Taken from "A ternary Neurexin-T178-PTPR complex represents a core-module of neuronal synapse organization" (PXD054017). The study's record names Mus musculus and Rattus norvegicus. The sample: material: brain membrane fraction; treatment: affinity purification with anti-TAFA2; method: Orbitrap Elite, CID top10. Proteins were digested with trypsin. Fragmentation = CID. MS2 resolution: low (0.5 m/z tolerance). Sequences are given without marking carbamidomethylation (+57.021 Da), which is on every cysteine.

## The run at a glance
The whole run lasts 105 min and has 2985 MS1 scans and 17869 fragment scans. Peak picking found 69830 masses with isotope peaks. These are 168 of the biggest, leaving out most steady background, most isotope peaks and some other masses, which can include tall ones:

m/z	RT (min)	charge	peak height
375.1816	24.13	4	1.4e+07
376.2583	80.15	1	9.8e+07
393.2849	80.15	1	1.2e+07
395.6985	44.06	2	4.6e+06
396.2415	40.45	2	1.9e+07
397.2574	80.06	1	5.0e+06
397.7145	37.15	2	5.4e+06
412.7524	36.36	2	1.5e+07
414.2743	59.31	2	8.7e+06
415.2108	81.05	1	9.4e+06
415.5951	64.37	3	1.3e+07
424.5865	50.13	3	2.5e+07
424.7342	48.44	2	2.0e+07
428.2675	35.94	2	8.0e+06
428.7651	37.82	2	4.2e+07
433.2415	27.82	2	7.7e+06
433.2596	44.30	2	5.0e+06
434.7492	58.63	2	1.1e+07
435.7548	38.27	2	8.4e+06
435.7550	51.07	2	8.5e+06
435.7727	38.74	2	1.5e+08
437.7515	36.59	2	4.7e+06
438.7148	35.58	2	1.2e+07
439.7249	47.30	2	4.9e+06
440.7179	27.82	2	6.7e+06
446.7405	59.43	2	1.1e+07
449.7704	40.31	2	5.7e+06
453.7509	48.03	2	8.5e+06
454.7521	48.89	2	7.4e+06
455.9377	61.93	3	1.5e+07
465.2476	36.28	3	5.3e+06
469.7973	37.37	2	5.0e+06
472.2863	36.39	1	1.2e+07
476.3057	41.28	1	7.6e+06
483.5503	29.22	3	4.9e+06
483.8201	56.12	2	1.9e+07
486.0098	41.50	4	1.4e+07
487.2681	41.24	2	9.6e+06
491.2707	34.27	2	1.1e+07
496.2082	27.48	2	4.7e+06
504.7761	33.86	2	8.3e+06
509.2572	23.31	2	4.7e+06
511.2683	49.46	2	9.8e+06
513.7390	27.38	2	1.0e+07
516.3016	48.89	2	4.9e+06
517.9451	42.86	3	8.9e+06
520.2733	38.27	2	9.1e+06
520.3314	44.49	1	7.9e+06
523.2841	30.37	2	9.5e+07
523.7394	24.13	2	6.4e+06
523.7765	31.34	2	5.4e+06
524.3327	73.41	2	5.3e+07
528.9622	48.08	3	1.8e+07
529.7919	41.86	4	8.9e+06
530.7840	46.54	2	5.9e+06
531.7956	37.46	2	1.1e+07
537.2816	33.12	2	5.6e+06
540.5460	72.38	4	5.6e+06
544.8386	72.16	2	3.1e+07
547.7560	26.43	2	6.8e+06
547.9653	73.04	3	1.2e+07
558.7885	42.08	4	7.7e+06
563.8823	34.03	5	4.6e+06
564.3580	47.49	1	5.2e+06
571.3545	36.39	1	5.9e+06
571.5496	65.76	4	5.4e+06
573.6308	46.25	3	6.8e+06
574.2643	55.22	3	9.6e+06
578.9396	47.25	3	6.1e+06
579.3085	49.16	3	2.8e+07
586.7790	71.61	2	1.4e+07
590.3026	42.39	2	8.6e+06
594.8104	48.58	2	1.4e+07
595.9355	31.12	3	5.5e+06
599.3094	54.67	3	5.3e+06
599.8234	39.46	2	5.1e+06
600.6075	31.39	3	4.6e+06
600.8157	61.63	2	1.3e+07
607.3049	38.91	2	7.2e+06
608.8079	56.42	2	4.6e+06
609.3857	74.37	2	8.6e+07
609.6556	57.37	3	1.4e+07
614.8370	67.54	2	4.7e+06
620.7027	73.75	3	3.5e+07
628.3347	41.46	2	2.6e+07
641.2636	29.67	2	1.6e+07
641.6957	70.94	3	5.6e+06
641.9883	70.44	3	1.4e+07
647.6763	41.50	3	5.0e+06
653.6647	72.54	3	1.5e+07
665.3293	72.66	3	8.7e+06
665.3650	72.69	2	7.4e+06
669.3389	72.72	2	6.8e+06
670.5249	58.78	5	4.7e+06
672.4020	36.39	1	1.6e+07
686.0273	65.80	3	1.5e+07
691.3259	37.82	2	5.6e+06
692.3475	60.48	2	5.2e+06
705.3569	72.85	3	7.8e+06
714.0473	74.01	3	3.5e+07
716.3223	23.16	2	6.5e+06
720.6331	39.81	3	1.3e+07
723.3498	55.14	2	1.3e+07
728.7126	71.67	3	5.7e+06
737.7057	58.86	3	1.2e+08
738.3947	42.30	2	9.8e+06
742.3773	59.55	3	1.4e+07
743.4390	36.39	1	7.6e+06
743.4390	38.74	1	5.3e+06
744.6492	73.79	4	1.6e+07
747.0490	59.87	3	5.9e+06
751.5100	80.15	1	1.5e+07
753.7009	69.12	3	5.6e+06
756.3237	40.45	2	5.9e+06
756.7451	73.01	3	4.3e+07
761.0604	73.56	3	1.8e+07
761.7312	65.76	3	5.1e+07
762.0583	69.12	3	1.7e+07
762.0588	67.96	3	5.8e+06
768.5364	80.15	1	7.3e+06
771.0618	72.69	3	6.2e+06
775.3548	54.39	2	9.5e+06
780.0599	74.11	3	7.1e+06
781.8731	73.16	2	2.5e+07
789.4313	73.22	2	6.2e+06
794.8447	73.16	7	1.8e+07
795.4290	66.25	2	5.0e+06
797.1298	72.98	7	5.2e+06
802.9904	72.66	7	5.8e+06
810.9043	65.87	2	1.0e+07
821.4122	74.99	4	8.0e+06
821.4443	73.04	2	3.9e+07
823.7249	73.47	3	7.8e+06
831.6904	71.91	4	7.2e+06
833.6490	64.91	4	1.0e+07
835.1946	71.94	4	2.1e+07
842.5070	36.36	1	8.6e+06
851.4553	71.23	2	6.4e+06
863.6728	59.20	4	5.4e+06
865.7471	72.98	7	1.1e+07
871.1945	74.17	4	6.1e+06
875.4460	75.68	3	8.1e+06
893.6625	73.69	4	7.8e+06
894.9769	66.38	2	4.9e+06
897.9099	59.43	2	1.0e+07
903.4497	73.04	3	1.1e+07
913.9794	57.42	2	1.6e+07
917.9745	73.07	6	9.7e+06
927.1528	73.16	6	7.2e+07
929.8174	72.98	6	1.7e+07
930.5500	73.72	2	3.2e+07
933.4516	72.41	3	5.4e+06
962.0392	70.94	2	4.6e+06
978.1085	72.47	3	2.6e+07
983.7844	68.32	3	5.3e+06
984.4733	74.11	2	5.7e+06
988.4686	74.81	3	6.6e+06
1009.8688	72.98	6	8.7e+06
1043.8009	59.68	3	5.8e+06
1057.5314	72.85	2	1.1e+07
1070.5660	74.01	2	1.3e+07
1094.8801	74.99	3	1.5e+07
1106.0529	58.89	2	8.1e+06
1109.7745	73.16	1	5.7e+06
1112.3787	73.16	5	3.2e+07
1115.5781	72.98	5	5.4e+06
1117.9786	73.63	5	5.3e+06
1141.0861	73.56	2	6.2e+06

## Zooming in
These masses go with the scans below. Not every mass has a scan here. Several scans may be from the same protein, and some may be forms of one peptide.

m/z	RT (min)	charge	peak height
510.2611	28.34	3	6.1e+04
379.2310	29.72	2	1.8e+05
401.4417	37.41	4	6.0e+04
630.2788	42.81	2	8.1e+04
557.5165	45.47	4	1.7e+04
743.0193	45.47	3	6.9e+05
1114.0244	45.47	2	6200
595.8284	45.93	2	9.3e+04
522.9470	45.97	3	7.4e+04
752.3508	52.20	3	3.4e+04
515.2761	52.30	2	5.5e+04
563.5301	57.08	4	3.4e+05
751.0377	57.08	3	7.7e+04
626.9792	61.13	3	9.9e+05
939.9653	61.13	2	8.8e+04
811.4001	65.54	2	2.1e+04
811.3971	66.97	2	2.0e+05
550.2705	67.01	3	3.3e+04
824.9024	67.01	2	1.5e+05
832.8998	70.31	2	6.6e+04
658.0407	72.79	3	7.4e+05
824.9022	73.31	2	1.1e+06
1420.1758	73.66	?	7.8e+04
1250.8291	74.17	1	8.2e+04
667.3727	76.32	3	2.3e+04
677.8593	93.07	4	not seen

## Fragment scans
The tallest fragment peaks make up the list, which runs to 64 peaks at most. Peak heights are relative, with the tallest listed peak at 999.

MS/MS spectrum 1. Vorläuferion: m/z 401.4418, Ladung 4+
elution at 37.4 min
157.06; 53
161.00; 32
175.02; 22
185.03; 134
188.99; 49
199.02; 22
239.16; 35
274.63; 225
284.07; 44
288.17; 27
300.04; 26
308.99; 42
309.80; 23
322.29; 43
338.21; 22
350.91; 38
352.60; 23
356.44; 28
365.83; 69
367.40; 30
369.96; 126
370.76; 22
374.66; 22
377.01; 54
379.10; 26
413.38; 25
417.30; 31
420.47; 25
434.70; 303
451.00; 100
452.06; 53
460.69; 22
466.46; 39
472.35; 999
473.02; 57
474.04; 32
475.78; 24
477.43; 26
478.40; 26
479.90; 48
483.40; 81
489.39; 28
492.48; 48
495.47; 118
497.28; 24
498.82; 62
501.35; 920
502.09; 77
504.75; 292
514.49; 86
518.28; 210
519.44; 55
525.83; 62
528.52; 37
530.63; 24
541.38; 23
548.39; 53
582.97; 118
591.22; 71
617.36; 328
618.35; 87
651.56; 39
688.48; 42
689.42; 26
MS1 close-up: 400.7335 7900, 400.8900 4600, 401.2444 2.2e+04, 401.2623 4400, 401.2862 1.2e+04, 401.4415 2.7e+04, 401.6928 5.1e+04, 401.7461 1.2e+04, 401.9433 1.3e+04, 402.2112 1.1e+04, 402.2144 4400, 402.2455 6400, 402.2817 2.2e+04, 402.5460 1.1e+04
Potential peptides:
  TSIHNFM[Oxidation]AHPEFR [0.98]
Marked peaks:
* 472.35 = y11 3+
* 501.35 = y12 3+
* 434.70 = y10 3+
* 274.63 = y4 2+
* 369.96 = y6-H2O 2+
* 582.97 = y9 2+
* 451.00 = b8-H2O 2+ or y3
* 548.39 = y4
* 188.99 = b2
* 322.29 = y2
* 175.02 = y1

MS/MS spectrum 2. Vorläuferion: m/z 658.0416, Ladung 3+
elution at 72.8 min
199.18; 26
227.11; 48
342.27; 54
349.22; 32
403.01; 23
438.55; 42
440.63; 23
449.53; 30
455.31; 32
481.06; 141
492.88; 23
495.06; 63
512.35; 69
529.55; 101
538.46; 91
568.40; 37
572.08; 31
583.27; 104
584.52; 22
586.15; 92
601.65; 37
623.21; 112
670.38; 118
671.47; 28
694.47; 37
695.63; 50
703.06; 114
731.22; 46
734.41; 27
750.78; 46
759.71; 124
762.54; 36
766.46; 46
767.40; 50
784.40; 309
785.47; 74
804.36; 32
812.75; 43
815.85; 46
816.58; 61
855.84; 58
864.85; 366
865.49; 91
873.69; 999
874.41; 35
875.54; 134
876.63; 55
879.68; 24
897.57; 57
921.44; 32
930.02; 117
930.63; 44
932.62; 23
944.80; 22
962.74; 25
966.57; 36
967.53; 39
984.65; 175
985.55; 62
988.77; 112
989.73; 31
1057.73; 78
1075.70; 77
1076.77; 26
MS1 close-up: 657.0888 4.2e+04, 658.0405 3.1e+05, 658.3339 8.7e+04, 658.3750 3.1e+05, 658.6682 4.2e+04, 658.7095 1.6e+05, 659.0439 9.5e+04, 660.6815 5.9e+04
Potential peptides:
  ILDLLVHAISINSAYTTK [0.99]
Marked peaks:
* 873.69 = y16 2+
* 784.40 = y7
* 984.65 = y9
* 875.54 = b8
* 759.71 = y14 2+
* 670.38 = y6
* 930.02 = y17 2+
* 703.06 = y13 2+
* 988.77 = b9
* 583.27 = y5
* 529.55 = b10-H2O 2+
* 586.15 = b11-H2O 2+
* 538.46 = b10 2+
* 1075.70 = b10
* 785.47 = y7 13C
* 512.35 = y4
* 985.55 = y9 13C
* 897.57 = y8
* 876.63 = b8 13C
* 342.27 = b3
* 695.63 = b13 2+
* 767.40 = y7-NH3
* 766.46 = y7-H2O
* 967.53 = y9-NH3
* 568.40 = b5
* 966.57 = y9-H2O
* 349.22 = y3
* 455.31 = b4
* 989.73 = b9 13C
* 671.47 = y6 13C
* 199.18 = a2
* 1076.77 = b10 13C
* 492.88 = y9 2+

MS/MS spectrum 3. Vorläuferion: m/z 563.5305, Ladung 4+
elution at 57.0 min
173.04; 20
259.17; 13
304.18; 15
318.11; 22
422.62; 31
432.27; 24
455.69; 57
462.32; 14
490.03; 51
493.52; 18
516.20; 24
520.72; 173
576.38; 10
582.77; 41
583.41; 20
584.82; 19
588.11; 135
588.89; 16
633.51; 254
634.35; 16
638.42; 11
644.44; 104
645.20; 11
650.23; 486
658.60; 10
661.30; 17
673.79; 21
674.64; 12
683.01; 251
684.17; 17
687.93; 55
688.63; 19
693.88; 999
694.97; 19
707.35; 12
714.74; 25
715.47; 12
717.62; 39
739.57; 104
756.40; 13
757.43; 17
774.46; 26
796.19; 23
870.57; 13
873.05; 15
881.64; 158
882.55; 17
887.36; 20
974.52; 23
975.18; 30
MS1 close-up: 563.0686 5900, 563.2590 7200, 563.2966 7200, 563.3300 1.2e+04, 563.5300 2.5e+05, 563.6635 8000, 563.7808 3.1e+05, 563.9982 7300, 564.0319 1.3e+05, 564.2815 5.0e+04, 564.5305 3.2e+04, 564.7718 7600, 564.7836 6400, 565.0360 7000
Potential peptides:
  TAMWGNLLVTADN[Deamidated]SKEKESR [0.90]
Marked peaks:
* 693.88 = y18 3+
* 650.23 = y17 3+
* 633.51 = y11 2+
* 683.01 = y12 2+
* 881.64 = y16 2+
* 588.11 = y16 3+
* 739.57 = y13 2+
* 455.69 = y12 3+
* 582.77 = y10 2+
* 717.62 = y19 3+
* 422.62 = y11 3+
* 774.46 = b7
* 432.27 = y7 2+
* 796.19 = y14 2+
* 974.52 = y17 2+
* 673.79 = y12-H2O 2+
* 173.04 = b2

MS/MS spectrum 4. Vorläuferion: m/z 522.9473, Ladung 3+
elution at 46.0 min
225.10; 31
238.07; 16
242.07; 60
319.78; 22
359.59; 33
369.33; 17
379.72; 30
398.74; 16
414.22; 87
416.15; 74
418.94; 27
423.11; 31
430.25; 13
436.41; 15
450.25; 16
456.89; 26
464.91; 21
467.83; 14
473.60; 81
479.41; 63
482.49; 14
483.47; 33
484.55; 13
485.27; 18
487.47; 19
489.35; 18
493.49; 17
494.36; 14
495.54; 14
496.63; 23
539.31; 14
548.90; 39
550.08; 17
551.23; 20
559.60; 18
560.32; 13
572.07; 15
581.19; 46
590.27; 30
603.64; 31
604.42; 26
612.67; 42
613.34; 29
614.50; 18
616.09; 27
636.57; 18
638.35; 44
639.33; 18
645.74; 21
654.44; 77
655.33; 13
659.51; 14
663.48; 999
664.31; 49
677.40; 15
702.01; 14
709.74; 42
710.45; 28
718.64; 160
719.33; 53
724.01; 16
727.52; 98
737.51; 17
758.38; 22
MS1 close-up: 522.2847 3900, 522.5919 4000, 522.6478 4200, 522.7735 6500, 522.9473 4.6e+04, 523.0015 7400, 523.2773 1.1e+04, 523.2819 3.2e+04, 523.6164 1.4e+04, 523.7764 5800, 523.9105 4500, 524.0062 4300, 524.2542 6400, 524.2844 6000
Potential peptides:
  IQTQMEVVSTFKR [0.99]
Marked peaks:
* 663.48 = y11 2+
* 718.64 = y12-H2O 2+
* 727.52 = y12 2+
* 242.07 = b2
* 638.35 = y5
* 548.90 = y9 2+
* 483.47 = y8 2+
* 225.10 = b2-NH3
* 418.94 = y7 2+
* 639.33 = y5 13C

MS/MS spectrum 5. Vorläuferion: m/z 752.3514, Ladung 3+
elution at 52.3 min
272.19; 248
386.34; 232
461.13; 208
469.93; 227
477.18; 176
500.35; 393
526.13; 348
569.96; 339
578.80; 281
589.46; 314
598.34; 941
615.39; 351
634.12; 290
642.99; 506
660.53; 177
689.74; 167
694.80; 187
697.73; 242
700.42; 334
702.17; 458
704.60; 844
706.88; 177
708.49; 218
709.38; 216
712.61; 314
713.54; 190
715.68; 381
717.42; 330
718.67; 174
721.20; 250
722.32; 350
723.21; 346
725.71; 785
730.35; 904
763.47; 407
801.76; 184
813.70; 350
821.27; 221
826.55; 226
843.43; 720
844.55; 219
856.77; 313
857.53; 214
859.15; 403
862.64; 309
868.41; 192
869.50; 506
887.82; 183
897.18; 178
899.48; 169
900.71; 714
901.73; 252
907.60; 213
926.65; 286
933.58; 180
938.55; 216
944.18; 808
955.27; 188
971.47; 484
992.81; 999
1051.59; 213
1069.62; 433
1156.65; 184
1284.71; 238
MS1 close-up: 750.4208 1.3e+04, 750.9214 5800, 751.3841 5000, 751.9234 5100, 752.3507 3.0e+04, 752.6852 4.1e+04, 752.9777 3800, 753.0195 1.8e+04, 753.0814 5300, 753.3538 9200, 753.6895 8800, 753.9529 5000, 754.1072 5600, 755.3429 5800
Potential peptides:
  [Formyl]-NLHQSNFSLSGAQIDDNNPR [0.55]
  NLHQS[Formyl]NFSLSGAQIDDNNPR [0.25]
The fragments leave the site open.
Marked peaks, taking the likeliest candidate:
* 992.81 = b18 2+
* 598.34 = b11-H2O 2+ or y5-NH3
* 730.35 = y6
* 843.43 = y7
* 642.99 = b12 2+
* 869.50 = b7
* 971.47 = y8
* 1069.62 = b9
* 763.47 = b14 2+
* 500.35 = y4
* 615.39 = y5
* 722.32 = b6
* 569.96 = b10-H2O 2+
* 926.65 = b17-H2O 2+
* 578.80 = b10 2+
* 272.19 = y2
* 1284.71 = b12
* 386.34 = y3
* 821.27 = b15 2+
* 844.55 = y7 13C
* 938.55 = b8-H2O
* 1051.59 = b9-H2O
* 1156.65 = b10
* 706.88 = b13 2+

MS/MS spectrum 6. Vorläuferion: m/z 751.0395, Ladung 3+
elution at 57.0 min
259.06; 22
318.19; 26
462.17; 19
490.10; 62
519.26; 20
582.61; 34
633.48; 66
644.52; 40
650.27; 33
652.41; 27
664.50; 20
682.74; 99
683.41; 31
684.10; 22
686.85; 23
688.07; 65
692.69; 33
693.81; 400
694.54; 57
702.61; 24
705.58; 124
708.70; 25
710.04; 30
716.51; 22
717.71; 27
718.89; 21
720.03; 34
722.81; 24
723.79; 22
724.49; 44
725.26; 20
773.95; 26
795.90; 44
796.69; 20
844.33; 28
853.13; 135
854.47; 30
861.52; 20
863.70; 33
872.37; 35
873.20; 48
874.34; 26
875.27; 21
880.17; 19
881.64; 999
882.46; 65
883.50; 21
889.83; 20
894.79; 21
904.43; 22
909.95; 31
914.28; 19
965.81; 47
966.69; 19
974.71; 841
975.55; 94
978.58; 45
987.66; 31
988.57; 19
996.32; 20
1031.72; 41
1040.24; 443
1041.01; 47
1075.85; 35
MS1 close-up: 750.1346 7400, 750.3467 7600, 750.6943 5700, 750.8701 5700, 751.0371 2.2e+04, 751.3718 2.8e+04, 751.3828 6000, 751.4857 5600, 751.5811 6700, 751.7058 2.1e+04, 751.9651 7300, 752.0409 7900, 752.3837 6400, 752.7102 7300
The same neutral mass as scan 3, at another charge and at about the same time. Recurring here: that scan's y12 2+, y14 2+, y16 2+, y17 2+ and y18 3+.
Potential peptides:
  TAMWGNLLVTADN[Deamidated]SKEKESR [0.95]
Marked peaks:
* 881.64 = y16 2+
* 974.71 = y17 2+
* 1040.24 = y18 2+
* 693.81 = y18 3+
* 853.13 = y15 2+
* 682.74 = y12 2+
* 978.58 = y8
* 795.90 = y14 2+

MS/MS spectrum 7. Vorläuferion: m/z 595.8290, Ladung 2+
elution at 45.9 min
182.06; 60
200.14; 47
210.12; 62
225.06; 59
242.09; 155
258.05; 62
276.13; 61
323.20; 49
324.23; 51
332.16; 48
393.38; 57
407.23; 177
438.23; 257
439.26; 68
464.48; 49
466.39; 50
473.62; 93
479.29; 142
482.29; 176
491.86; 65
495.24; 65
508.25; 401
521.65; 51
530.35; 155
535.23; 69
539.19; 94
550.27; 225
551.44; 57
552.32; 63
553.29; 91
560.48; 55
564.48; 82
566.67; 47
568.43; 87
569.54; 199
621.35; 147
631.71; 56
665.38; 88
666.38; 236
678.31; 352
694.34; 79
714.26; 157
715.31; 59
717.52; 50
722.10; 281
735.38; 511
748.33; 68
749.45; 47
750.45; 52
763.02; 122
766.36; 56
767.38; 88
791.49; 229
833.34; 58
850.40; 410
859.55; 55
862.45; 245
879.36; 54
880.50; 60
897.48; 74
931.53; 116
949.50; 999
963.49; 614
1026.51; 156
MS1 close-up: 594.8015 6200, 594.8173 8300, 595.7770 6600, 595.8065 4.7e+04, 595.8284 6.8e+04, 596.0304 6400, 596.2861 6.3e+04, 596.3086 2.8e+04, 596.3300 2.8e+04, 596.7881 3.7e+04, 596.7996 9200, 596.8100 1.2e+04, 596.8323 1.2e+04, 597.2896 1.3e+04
Potential peptides:
  IQSALQAFNAK [0.99]
Marked peaks:
* 949.50 = y9
* 678.31 = y6
* 862.45 = y8
* 791.49 = y7
* 550.27 = y5
* 1026.51 = b10-H2O
* 530.35 = y10-H2O 2+
* 242.09 = b2
* 479.29 = y4
* 931.53 = y9-H2O
* 539.19 = y10 2+
* 694.34 = b7-H2O
* 495.24 = b5-H2O
* 225.06 = b2-NH3
* 551.44 = y5 13C
* 859.55 = b8
* 332.16 = y3
* 200.14 = y2-H2O

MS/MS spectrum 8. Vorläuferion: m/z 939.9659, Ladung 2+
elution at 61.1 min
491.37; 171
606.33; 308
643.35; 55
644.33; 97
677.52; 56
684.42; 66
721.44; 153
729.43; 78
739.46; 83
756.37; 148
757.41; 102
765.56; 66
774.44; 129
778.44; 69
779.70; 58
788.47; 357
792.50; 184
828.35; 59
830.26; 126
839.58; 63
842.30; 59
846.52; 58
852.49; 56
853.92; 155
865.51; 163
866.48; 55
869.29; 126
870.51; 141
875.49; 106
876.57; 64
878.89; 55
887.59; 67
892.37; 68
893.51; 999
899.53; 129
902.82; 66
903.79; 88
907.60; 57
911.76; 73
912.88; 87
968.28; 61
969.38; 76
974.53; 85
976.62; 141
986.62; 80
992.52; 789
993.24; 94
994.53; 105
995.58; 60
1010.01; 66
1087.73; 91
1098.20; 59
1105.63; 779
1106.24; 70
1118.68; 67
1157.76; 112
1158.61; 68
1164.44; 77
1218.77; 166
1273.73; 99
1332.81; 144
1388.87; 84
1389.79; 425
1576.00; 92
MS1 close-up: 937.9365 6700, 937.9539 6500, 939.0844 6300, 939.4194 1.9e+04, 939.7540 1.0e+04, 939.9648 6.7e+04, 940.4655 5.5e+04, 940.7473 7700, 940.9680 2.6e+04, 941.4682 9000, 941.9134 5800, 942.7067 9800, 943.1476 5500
Compared with scan 6, this peptide measures about 372.18 Da lighter. Shifted by that mass, divided by the ion's charge: that scan's y8 to 606.33 (y5 here), y17 2+ to 788.47 (y14 2+ here), y18 2+ to 853.92 (y15 2+ here).
Potential peptides:
  TAMWGNLLVTADN[Deamidated]SKEK [0.98]
Marked peaks:
* 893.51 = y8
* 992.52 = y9
* 1105.63 = y10
* 1389.79 = y13
* 788.47 = y14 2+
* 606.33 = y5
* 792.50 = y7
* 491.37 = y4
* 1218.77 = y11
* 853.92 = y15 2+
* 721.44 = y6
* 756.37 = b7-H2O
* 1332.81 = y12
* 870.51 = b8-NH3
* 774.44 = b7
* 875.49 = y8-H2O
* 1273.73 = b12
* 644.33 = b6-NH3
* 1576.00 = y14
* 1087.73 = b10
* 974.53 = y9-H2O
* 1388.87 = b13
* 986.62 = b9
* 887.59 = b8
* 643.35 = b6-H2O

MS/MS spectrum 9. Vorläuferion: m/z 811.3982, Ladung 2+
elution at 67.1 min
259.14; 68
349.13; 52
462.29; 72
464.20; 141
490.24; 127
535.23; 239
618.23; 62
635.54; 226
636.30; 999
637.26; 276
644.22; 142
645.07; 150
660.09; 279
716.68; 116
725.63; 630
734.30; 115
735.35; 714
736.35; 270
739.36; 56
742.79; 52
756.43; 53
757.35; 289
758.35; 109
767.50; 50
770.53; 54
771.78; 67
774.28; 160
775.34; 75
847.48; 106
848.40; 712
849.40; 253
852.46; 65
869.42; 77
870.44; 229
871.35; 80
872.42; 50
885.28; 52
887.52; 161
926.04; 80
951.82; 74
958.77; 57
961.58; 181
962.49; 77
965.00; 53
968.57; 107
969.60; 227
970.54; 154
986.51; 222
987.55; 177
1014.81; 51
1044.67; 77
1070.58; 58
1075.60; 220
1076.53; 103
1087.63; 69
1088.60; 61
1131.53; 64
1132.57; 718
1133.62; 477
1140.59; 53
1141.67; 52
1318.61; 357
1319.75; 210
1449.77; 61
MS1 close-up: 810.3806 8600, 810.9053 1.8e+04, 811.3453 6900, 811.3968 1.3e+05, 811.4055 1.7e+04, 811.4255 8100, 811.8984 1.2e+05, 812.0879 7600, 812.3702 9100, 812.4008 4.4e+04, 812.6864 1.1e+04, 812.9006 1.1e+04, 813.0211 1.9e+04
Compared with scan 8, this peptide measures about 257.14 Da lighter. Shared peaks include scan 8's b7, b8, b9 and b10. Moved by the same mass: scan 8's y5 to 349.13 (y3 here), y6 to 464.20 (y4 here), y7 to 535.23 (y5 here), y8 to 636.30 (y6 here), y9 to 735.35 (y7 here).
Potential peptides:
  TAMWGNLLVTADN[Deamidated]SK [0.95]
Marked peaks:
* 636.30 = y6
* 1132.57 = y11
* 735.35 = y7
* 848.40 = y8
* 725.63 = y13 2+
* 1133.62 = y11 13C
* 1318.61 = y12
* 757.35 = b7-NH3
* 660.09 = y12 2+
* 637.26 = y6 13C
* 736.35 = y7 13C
* 849.40 = y8 13C
* 535.23 = y5
* 870.44 = b8-NH3
* 986.51 = b9
* 1075.60 = y10
* 1319.75 = y12 13C
* 961.58 = y9
* 987.55 = b9 13C
* 887.52 = b8
* 774.28 = b7
* 644.22 = b6-NH3
* 464.20 = y4
* 490.24 = b4
* 758.35 = b7-NH3 13C
* 968.57 = b9-H2O
* 1076.53 = y10 13C
* 871.35 = b8-NH3 13C
* 869.42 = b8-H2O
* 962.49 = y9 13C
* 775.34 = b7 13C
* 462.29 = a4
* 1087.63 = b10
* 618.23 = y6-H2O
* 1449.77 = y13
* 1070.58 = b10-NH3
* 756.43 = b7-H2O
* 1140.59 = b11-H2O
* 349.13 = y3

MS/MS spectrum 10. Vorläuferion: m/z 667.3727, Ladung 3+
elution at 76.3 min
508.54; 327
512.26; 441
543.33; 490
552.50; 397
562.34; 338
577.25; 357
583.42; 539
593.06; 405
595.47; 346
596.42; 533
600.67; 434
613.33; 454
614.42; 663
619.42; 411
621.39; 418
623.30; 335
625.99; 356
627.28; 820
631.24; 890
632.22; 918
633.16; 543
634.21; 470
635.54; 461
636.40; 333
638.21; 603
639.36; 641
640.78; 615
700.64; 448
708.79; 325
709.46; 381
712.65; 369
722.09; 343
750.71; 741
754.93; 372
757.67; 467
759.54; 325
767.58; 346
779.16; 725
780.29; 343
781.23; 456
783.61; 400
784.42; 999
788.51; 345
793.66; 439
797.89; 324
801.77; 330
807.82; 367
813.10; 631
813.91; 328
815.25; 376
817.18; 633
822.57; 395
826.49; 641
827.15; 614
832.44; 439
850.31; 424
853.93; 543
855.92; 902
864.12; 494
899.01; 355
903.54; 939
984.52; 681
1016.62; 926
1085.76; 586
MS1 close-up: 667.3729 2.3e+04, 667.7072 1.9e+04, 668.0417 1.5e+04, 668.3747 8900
Relative to scan 2, this peptide measures about 27.99 Da heavier. The peaks in common include scan 2's y4, y5, y7, y9 and y14 2+. Moved by the same mass, divided by the ion's charge: scan 2's b5 to 596.42, b8 to 903.54, b9 to 1016.62, b10 2+ to 552.50, b13 2+ to 709.46.
Potential peptides:
  [Formyl]-ILDLLVHAISINSAYTTK [0.85]
Marked peaks:
* 784.42 = y7
* 903.54 = b8
* 1016.62 = b9
* 984.52 = y9
* 826.49 = b15 2+
* 583.42 = y5
* 596.42 = b5
* 512.26 = y4
* 832.44 = b7
* 552.50 = b10 2+
* 709.46 = b13 2+
* 759.54 = y14 2+

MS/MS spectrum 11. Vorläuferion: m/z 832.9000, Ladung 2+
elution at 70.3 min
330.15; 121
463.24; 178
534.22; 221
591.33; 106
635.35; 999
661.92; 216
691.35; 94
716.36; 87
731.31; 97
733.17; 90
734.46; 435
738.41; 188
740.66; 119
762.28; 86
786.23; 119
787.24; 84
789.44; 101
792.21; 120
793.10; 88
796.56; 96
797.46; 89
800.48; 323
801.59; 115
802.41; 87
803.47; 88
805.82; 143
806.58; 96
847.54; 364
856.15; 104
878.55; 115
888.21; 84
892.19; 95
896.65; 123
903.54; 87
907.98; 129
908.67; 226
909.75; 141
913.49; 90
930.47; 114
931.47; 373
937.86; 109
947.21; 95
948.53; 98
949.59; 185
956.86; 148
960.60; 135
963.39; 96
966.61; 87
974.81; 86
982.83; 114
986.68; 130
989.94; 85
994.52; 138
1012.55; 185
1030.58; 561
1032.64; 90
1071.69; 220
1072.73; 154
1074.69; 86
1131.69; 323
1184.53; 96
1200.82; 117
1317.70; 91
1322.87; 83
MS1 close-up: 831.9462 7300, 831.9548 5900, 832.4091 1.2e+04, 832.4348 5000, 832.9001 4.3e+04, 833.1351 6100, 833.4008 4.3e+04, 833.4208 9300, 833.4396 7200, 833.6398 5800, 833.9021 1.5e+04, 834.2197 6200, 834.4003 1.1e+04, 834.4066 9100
Potential peptides:
  [Formyl]-TAM[Oxidation]WGNLLVTADNSK [0.70]
  T[Formyl]AM[Oxidation]WGNLLVTADNSK [0.15]
The fragments leave the site open.
Marked peaks, taking the likeliest candidate:
* 635.35 = y6
* 1030.58 = b9
* 734.46 = y7
* 931.47 = b8
* 847.54 = y8
* 1131.69 = y11
* 800.48 = b7-H2O
* 534.22 = b4 or y5
* 1012.55 = b9-H2O
* 463.24 = y4
* 960.60 = y9
* 330.15 = b3-H2O
* 801.59 = b7-H2O 13C
* 591.33 = b5
* 1317.70 = y12 or b12
* 913.49 = b8-H2O
* 716.36 = y7-H2O
* 1074.69 = y10

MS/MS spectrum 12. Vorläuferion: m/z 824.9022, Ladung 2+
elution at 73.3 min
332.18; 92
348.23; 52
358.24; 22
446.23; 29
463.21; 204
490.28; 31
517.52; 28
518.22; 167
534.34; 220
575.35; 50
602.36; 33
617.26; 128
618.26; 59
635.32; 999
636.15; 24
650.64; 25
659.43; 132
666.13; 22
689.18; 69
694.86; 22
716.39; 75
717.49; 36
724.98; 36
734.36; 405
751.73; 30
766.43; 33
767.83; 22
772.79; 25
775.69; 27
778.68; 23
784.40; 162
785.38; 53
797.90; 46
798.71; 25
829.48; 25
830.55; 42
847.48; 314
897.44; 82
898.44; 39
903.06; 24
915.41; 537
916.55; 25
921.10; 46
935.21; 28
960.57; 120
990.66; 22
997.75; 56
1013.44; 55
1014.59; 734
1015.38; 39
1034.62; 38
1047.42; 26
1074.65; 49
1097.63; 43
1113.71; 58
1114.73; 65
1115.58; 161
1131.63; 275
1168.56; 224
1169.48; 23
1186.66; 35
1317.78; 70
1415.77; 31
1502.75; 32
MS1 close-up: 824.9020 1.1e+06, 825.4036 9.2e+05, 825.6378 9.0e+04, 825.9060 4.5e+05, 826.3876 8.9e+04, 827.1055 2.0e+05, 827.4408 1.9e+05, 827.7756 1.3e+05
Potential peptides:
  [Formyl]-TAMWGNLLVTADNSK [0.85]
Marked peaks:
* 635.32 = y6
* 1014.59 = b9
* 915.41 = b8
* 734.36 = y7
* 847.48 = y8
* 1131.63 = y11
* 1168.56 = b11-H2O
* 534.34 = y5
* 463.21 = y4
* 518.22 = b4
* 784.40 = b7-H2O
* 1115.58 = b10
* 659.43 = y12 2+
* 617.26 = y6-H2O
* 960.57 = y9
* 332.18 = b3
* 897.44 = b8-H2O
* 716.39 = y7-H2O
* 1317.78 = y12
* 689.18 = b6
* 1113.71 = y11-H2O
* 348.23 = y3
* 575.35 = b5
* 1074.65 = y10
* 1097.63 = b10-H2O
* 724.98 = y13 2+
* 717.49 = y7-H2O 13C
* 1186.66 = b11
* 1415.77 = b13
* 490.28 = a4
* 446.23 = y4-NH3
* 829.48 = y8-H2O
* 916.55 = b8 13C
* 636.15 = y6 13C
* 1169.48 = b11-H2O 13C

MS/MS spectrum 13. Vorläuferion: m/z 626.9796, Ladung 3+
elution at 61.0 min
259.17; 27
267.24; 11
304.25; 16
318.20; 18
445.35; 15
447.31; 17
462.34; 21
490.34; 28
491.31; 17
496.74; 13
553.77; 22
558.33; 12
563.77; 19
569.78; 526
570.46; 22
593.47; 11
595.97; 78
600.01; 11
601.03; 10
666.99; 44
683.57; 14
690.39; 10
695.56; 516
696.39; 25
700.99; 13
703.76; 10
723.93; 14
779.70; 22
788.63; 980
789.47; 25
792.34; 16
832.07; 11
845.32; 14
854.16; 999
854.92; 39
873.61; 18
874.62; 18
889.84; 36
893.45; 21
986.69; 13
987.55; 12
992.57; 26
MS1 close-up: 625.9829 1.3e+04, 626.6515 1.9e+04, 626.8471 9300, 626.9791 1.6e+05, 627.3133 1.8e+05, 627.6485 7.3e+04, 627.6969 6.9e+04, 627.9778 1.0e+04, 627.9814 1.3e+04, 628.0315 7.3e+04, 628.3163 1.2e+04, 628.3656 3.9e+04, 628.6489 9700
Same neutral mass as scan 8, in a different charge state and at about the same time. The peaks in common include scan 8's y8, y9, y14 2+ and y15 2+.
Potential peptides:
  TAMWGNLLVTADN[Deamidated]SKEK [0.95]
Marked peaks:
* 854.16 = y15 2+
* 788.63 = y14 2+
* 569.78 = y15 3+
* 695.56 = y13 2+
* 666.99 = y12 2+
* 889.84 = y16 2+
* 490.34 = b4
* 259.17 = y2-NH3
* 992.57 = y9
* 553.77 = y10 2+
* 893.45 = y8

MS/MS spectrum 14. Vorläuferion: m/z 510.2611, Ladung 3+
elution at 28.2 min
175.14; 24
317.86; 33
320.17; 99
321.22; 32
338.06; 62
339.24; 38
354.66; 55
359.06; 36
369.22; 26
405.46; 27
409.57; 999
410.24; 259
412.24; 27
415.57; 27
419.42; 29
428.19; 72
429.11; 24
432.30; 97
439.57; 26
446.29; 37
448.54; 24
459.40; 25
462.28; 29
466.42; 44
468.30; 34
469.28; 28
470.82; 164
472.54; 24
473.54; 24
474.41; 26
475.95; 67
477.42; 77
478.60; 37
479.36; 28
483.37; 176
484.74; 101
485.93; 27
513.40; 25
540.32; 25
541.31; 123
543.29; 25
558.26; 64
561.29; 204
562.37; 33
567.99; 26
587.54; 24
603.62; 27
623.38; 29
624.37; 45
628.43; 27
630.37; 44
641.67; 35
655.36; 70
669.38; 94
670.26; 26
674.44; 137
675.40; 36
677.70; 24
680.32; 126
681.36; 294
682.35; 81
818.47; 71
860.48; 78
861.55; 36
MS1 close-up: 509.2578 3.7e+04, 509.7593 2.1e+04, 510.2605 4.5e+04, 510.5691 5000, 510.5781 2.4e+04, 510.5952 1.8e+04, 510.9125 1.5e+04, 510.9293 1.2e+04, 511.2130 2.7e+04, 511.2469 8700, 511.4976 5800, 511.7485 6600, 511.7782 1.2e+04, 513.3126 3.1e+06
Potential peptides:
  [Formyl]-IRNEKGEIEQER [0.80]
  IRNEK[Formyl]GEIEQER [0.10]
The fragments leave the site open.
Marked peaks, taking the likeliest candidate:
* 409.57 = b10 3+
* 561.29 = y4
* 674.44 = y5
* 541.31 = b4
* 484.74 = b8 2+
* 432.30 = y3
* 669.38 = b5
* 860.48 = y7
* 675.40 = y5 13C
* 861.55 = y7 13C
* 562.37 = y4 13C
* 412.24 = b3
* 670.26 = b5 13C
* 543.29 = y4-H2O
* 175.14 = y1

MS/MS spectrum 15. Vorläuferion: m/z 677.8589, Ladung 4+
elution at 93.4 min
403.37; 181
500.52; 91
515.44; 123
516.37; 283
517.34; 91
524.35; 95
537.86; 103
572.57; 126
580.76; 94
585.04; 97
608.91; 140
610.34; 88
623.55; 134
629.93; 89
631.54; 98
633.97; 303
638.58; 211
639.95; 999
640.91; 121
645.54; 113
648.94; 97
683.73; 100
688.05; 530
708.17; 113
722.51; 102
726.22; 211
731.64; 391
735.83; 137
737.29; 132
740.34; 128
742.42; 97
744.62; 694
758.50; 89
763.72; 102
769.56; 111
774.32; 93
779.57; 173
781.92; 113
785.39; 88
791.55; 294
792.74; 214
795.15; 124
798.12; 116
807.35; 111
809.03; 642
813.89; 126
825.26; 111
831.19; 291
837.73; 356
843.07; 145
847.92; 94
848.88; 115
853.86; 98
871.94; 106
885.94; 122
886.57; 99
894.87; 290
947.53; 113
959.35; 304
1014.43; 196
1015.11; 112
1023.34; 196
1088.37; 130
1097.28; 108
Potential peptides: unknown

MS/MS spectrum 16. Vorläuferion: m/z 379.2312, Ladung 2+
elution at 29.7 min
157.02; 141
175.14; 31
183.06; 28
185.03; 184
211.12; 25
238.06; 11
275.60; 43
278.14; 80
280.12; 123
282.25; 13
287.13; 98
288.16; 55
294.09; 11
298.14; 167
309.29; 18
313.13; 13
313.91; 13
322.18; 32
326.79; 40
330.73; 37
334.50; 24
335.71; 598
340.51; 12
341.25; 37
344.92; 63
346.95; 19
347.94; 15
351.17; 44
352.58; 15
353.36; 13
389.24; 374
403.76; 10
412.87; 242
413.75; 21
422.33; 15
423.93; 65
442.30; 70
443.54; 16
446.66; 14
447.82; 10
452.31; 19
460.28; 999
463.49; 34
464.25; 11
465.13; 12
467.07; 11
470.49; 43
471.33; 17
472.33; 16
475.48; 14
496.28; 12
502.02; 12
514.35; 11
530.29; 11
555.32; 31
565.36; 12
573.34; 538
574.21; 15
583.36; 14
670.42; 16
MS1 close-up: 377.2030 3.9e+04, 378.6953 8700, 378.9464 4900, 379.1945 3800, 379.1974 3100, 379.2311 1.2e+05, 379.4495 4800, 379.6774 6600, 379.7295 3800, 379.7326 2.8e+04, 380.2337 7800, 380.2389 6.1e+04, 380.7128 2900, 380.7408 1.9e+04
Potential peptides:
  SPIATIR [0.90]
Marked peaks:
* 460.28 = y4
* 335.71 = y6 2+
* 573.34 = y5
* 389.24 = y3
* 185.03 = b2
* 298.14 = b3
* 157.02 = a2 or y1-H2O
* 280.12 = b3-H2O
* 287.13 = y5 2+
* 288.16 = y2
* 351.17 = b4-H2O
* 341.25 = a4
* 175.14 = y1
* 574.21 = y5 13C

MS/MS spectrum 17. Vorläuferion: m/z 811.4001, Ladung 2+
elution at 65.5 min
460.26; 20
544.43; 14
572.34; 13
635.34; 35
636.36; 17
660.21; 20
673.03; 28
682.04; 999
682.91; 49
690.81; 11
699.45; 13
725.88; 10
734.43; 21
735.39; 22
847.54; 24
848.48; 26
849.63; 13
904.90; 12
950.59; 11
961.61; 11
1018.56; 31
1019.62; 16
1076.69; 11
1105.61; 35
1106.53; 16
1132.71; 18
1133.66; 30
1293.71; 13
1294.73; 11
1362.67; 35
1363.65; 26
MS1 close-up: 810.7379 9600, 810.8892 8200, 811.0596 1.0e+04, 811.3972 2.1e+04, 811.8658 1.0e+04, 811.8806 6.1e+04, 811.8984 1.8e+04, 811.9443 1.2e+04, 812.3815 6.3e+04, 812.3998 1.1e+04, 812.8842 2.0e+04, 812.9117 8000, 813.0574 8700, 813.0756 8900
Potential peptides:
  TAMWGNLLVTADN[Deamidated]SK [0.50]
Marked peaks:
* 848.48 = y8
* 735.39 = y7
* 660.21 = y12 2+
* 849.63 = y8 13C

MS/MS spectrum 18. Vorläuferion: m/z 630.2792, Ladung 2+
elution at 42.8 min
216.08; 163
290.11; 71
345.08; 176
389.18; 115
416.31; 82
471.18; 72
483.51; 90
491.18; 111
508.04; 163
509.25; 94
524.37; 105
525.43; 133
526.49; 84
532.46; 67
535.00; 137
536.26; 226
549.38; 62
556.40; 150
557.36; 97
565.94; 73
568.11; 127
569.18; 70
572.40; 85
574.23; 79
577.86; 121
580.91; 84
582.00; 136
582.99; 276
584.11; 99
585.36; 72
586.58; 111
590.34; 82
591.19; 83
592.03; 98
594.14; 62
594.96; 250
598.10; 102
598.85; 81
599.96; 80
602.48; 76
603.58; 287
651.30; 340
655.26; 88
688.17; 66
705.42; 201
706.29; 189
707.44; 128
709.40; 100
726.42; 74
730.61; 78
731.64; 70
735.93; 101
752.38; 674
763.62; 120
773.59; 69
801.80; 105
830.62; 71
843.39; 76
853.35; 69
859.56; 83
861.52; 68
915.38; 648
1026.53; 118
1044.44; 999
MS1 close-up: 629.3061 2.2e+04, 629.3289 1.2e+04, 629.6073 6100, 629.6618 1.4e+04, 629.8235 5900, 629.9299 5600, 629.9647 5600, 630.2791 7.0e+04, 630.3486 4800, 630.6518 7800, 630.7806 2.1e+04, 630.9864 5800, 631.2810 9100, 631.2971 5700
Potential peptides:
  SQEYTDFVDR [0.99]
Marked peaks:
* 1044.44 = y8
* 752.38 = y6
* 915.38 = y7
* 651.30 = y5
* 536.26 = y4
* 345.08 = b3
* 216.08 = b2
* 508.04 = b4
* 389.18 = y3
* 491.18 = b4-NH3
* 591.19 = b5-H2O
* 843.39 = a7
* 290.11 = y2
* 853.35 = b7-H2O

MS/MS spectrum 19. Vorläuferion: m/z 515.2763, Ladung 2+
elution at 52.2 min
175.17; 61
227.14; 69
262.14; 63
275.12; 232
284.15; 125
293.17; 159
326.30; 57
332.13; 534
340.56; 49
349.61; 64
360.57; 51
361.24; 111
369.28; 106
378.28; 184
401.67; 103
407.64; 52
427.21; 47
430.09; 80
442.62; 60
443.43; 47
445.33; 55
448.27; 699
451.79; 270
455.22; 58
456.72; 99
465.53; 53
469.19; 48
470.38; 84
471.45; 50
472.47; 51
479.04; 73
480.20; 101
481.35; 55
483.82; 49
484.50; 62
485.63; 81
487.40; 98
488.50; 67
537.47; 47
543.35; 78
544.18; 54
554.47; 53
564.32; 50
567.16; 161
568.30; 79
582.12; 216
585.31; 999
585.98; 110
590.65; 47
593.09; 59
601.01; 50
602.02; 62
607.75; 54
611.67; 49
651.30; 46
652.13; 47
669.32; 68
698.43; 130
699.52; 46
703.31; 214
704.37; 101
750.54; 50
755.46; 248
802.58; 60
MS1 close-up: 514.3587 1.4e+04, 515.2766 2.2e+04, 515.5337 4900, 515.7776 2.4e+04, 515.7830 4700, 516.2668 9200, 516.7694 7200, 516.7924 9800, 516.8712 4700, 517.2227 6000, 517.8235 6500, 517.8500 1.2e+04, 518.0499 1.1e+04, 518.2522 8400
Potential peptides:
  [Formyl]-VFGLHSVSR [0.90]
Marked peaks:
* 585.31 = y5
* 448.27 = y4
* 332.13 = b3
* 451.79 = y8 2+
* 755.46 = y7
* 275.12 = b2
* 378.28 = y7 2+
* 293.17 = y5 2+
* 698.43 = y6
* 361.24 = y3
* 669.32 = b6
* 262.14 = y2
* 175.17 = y1
* 445.33 = b4
* 564.32 = b5-H2O
* 427.21 = b4-H2O
* 699.52 = y6 13C
* 651.30 = b6-H2O

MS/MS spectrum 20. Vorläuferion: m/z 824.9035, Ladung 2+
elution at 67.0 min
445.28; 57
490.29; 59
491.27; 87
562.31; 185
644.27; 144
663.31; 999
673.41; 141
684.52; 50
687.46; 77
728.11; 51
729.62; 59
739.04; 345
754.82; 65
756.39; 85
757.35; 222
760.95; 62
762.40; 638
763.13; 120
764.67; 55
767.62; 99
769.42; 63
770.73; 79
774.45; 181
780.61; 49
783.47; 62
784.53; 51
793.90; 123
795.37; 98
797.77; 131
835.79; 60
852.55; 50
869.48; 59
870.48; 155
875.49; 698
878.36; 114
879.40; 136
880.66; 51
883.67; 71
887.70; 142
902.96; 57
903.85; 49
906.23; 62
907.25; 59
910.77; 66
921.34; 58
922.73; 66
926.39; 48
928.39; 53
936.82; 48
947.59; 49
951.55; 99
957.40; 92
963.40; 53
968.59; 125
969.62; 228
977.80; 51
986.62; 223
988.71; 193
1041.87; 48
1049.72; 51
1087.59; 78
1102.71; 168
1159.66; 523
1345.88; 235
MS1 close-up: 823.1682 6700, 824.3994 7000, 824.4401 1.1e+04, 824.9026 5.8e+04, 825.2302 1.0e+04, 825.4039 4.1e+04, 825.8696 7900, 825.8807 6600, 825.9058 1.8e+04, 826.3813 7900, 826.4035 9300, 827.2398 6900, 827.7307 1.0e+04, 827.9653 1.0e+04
Relative to scan 9, this peptide measures about 27.01 Da heavier. The peaks in common include scan 9's b4, b7, b8, b9 and b10. Shifted by that mass: scan 9's y4 to 491.27, y5 to 562.31, y6 to 663.31, y7 to 762.40, y8 to 875.49.
Potential peptides:
  TAMWGNLLVTADNS[Formyl]K [0.85]
Marked peaks:
* 663.31 = y6
* 875.49 = y8
* 762.40 = y7
* 1159.66 = y11
* 739.04 = y13 2+
* 1345.88 = y12
* 969.62 = b9-NH3
* 986.62 = b9
* 757.35 = b7-NH3
* 988.71 = y9
* 562.31 = y5
* 774.45 = b7
* 1102.71 = y10
* 870.48 = b8-NH3
* 644.27 = b6-NH3
* 887.70 = b8
* 673.41 = y12 2+
* 968.59 = b9-H2O
* 491.27 = y4
* 756.39 = b7-H2O
* 1087.59 = b10
* 490.29 = b4
* 869.48 = b8-H2O

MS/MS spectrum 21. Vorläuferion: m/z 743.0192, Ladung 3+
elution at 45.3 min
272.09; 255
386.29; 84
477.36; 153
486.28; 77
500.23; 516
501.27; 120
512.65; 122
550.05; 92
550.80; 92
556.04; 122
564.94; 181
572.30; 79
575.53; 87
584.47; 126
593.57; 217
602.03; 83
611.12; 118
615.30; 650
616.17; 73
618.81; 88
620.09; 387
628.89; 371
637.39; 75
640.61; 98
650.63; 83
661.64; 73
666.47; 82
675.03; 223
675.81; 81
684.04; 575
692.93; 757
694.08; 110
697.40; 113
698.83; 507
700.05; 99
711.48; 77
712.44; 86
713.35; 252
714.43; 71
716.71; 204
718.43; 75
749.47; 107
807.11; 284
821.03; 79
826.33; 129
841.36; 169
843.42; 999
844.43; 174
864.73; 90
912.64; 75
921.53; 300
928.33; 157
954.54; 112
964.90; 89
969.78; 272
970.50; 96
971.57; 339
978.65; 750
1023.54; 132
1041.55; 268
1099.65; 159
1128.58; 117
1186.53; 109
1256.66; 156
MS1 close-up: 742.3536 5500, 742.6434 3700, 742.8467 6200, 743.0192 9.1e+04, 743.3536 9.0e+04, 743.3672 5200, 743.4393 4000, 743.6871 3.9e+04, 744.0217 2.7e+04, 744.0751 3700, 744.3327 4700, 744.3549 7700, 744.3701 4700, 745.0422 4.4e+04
Potential peptides:
  NLHQSNFSLSGAQIDDNNPR [0.99]
Marked peaks:
* 843.42 = y7
* 692.93 = b13 2+
* 978.65 = b18 2+
* 615.30 = y5
* 684.04 = b13-H2O 2+
* 500.23 = y4
* 620.09 = b12-H2O 2+
* 628.89 = b12 2+
* 971.57 = y8
* 921.53 = b17 2+
* 807.11 = b15 2+
* 1041.55 = b9
* 272.09 = y2
* 593.57 = b11 2+ or y11 2+
* 564.94 = b10 2+
* 844.43 = y7 13C
* 841.36 = b7
* 1099.65 = y10
* 928.33 = b8
* 1256.66 = b12
* 1023.54 = b9-H2O
* 584.47 = b11-H2O 2+
* 501.27 = y4 13C
* 1128.58 = b10
* 1186.53 = y11
* 749.47 = b14 2+
* 864.73 = b16 2+
* 386.29 = y3
* 650.63 = y12 2+
* 486.28 = y8 2+
* 912.64 = b17-H2O 2+
* 616.17 = y5 13C

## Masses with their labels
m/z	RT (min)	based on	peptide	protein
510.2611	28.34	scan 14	[Formyl]-IRNEKGEIEQER (site uncertain)	Atp2b2 (or a close relative)
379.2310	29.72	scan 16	SPIATIR	-
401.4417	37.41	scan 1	TSIHNFM[Oxidation]AHPEFR	Atp2b2
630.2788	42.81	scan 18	SQEYTDFVDR	Brinp3
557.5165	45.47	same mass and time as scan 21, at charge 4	NLHQSNFSLSGAQIDDNNPR	Crmp1
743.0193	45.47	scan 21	NLHQSNFSLSGAQIDDNNPR	Crmp1
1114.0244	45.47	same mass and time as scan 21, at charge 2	NLHQSNFSLSGAQIDDNNPR	Crmp1
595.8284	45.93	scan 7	IQSALQAFNAK	Brinp3
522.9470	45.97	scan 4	IQTQMEVVSTFKR	Atp2b3
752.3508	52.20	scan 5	[Formyl]-NLHQSNFSLSGAQIDDNNPR (site uncertain)	Crmp1
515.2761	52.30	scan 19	[Formyl]-VFGLHSVSR	Crmp1
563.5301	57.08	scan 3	TAMWGNLLVTADN[Deamidated]SKEKESR	Slc4a10
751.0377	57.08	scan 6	TAMWGNLLVTADN[Deamidated]SKEKESR	Slc4a10
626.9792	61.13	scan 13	TAMWGNLLVTADN[Deamidated]SKEK	Slc4a10
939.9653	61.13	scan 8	TAMWGNLLVTADN[Deamidated]SKEK	Slc4a10
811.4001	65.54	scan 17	TAMWGNLLVTADN[Deamidated]SK (only a guess)	Slc4a10, if the peptide is right
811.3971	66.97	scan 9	TAMWGNLLVTADN[Deamidated]SK	Slc4a10
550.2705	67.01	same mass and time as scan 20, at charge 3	TAMWGNLLVTADNS[Formyl]K	Slc4a10
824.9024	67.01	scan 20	TAMWGNLLVTADNS[Formyl]K	Slc4a10
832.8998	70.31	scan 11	[Formyl]-TAM[Oxidation]WGNLLVTADNSK (site uncertain)	Slc4a10
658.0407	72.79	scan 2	ILDLLVHAISINSAYTTK	Atp2b3
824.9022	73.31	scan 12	[Formyl]-TAMWGNLLVTADNSK	Slc4a10
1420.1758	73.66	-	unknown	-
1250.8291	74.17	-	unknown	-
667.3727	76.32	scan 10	[Formyl]-ILDLLVHAISINSAYTTK	Atp2b3
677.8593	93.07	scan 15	unknown	-

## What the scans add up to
- Scans 1 and 14: 2 peptides of Plasma membrane calcium-transporting ATPase 2 (Atp2b2, Q9R0K7). These scans cover residues 721-732 and 1117-1129 of its 1198 residues. 1 of the peptides could also come from a close relative.
- Scans 2, 4 and 10: 2 peptides of Plasma membrane calcium-transporting ATPase 3 (Atp2b3, Q64568, Rattus norvegicus). These scans cover residues 508-525 and 1111-1123 of its 1258 residues.
- Scans 3, 6, 8, 9, 11, 12, 13 and 20: 3 peptides of Sodium-driven chloride bicarbonate exchanger (Slc4a10, Q5DTL9). These scans cover residues 1091-1110 of its 1118 residues. Scan 17 may belong here too.
- Scans 5, 19 and 21: 2 peptides of Dihydropyrimidinase-related protein 1 (Crmp1, P97427). These scans cover residues 488-496 and 533-552 of its 572 residues.
- Scans 7 and 18: 2 peptides of BMP/retinoic acid-inducible neural-specific protein 3 (Brinp3, Q499E0). These scans cover residues 57-66 and 742-752 of its 766 residues.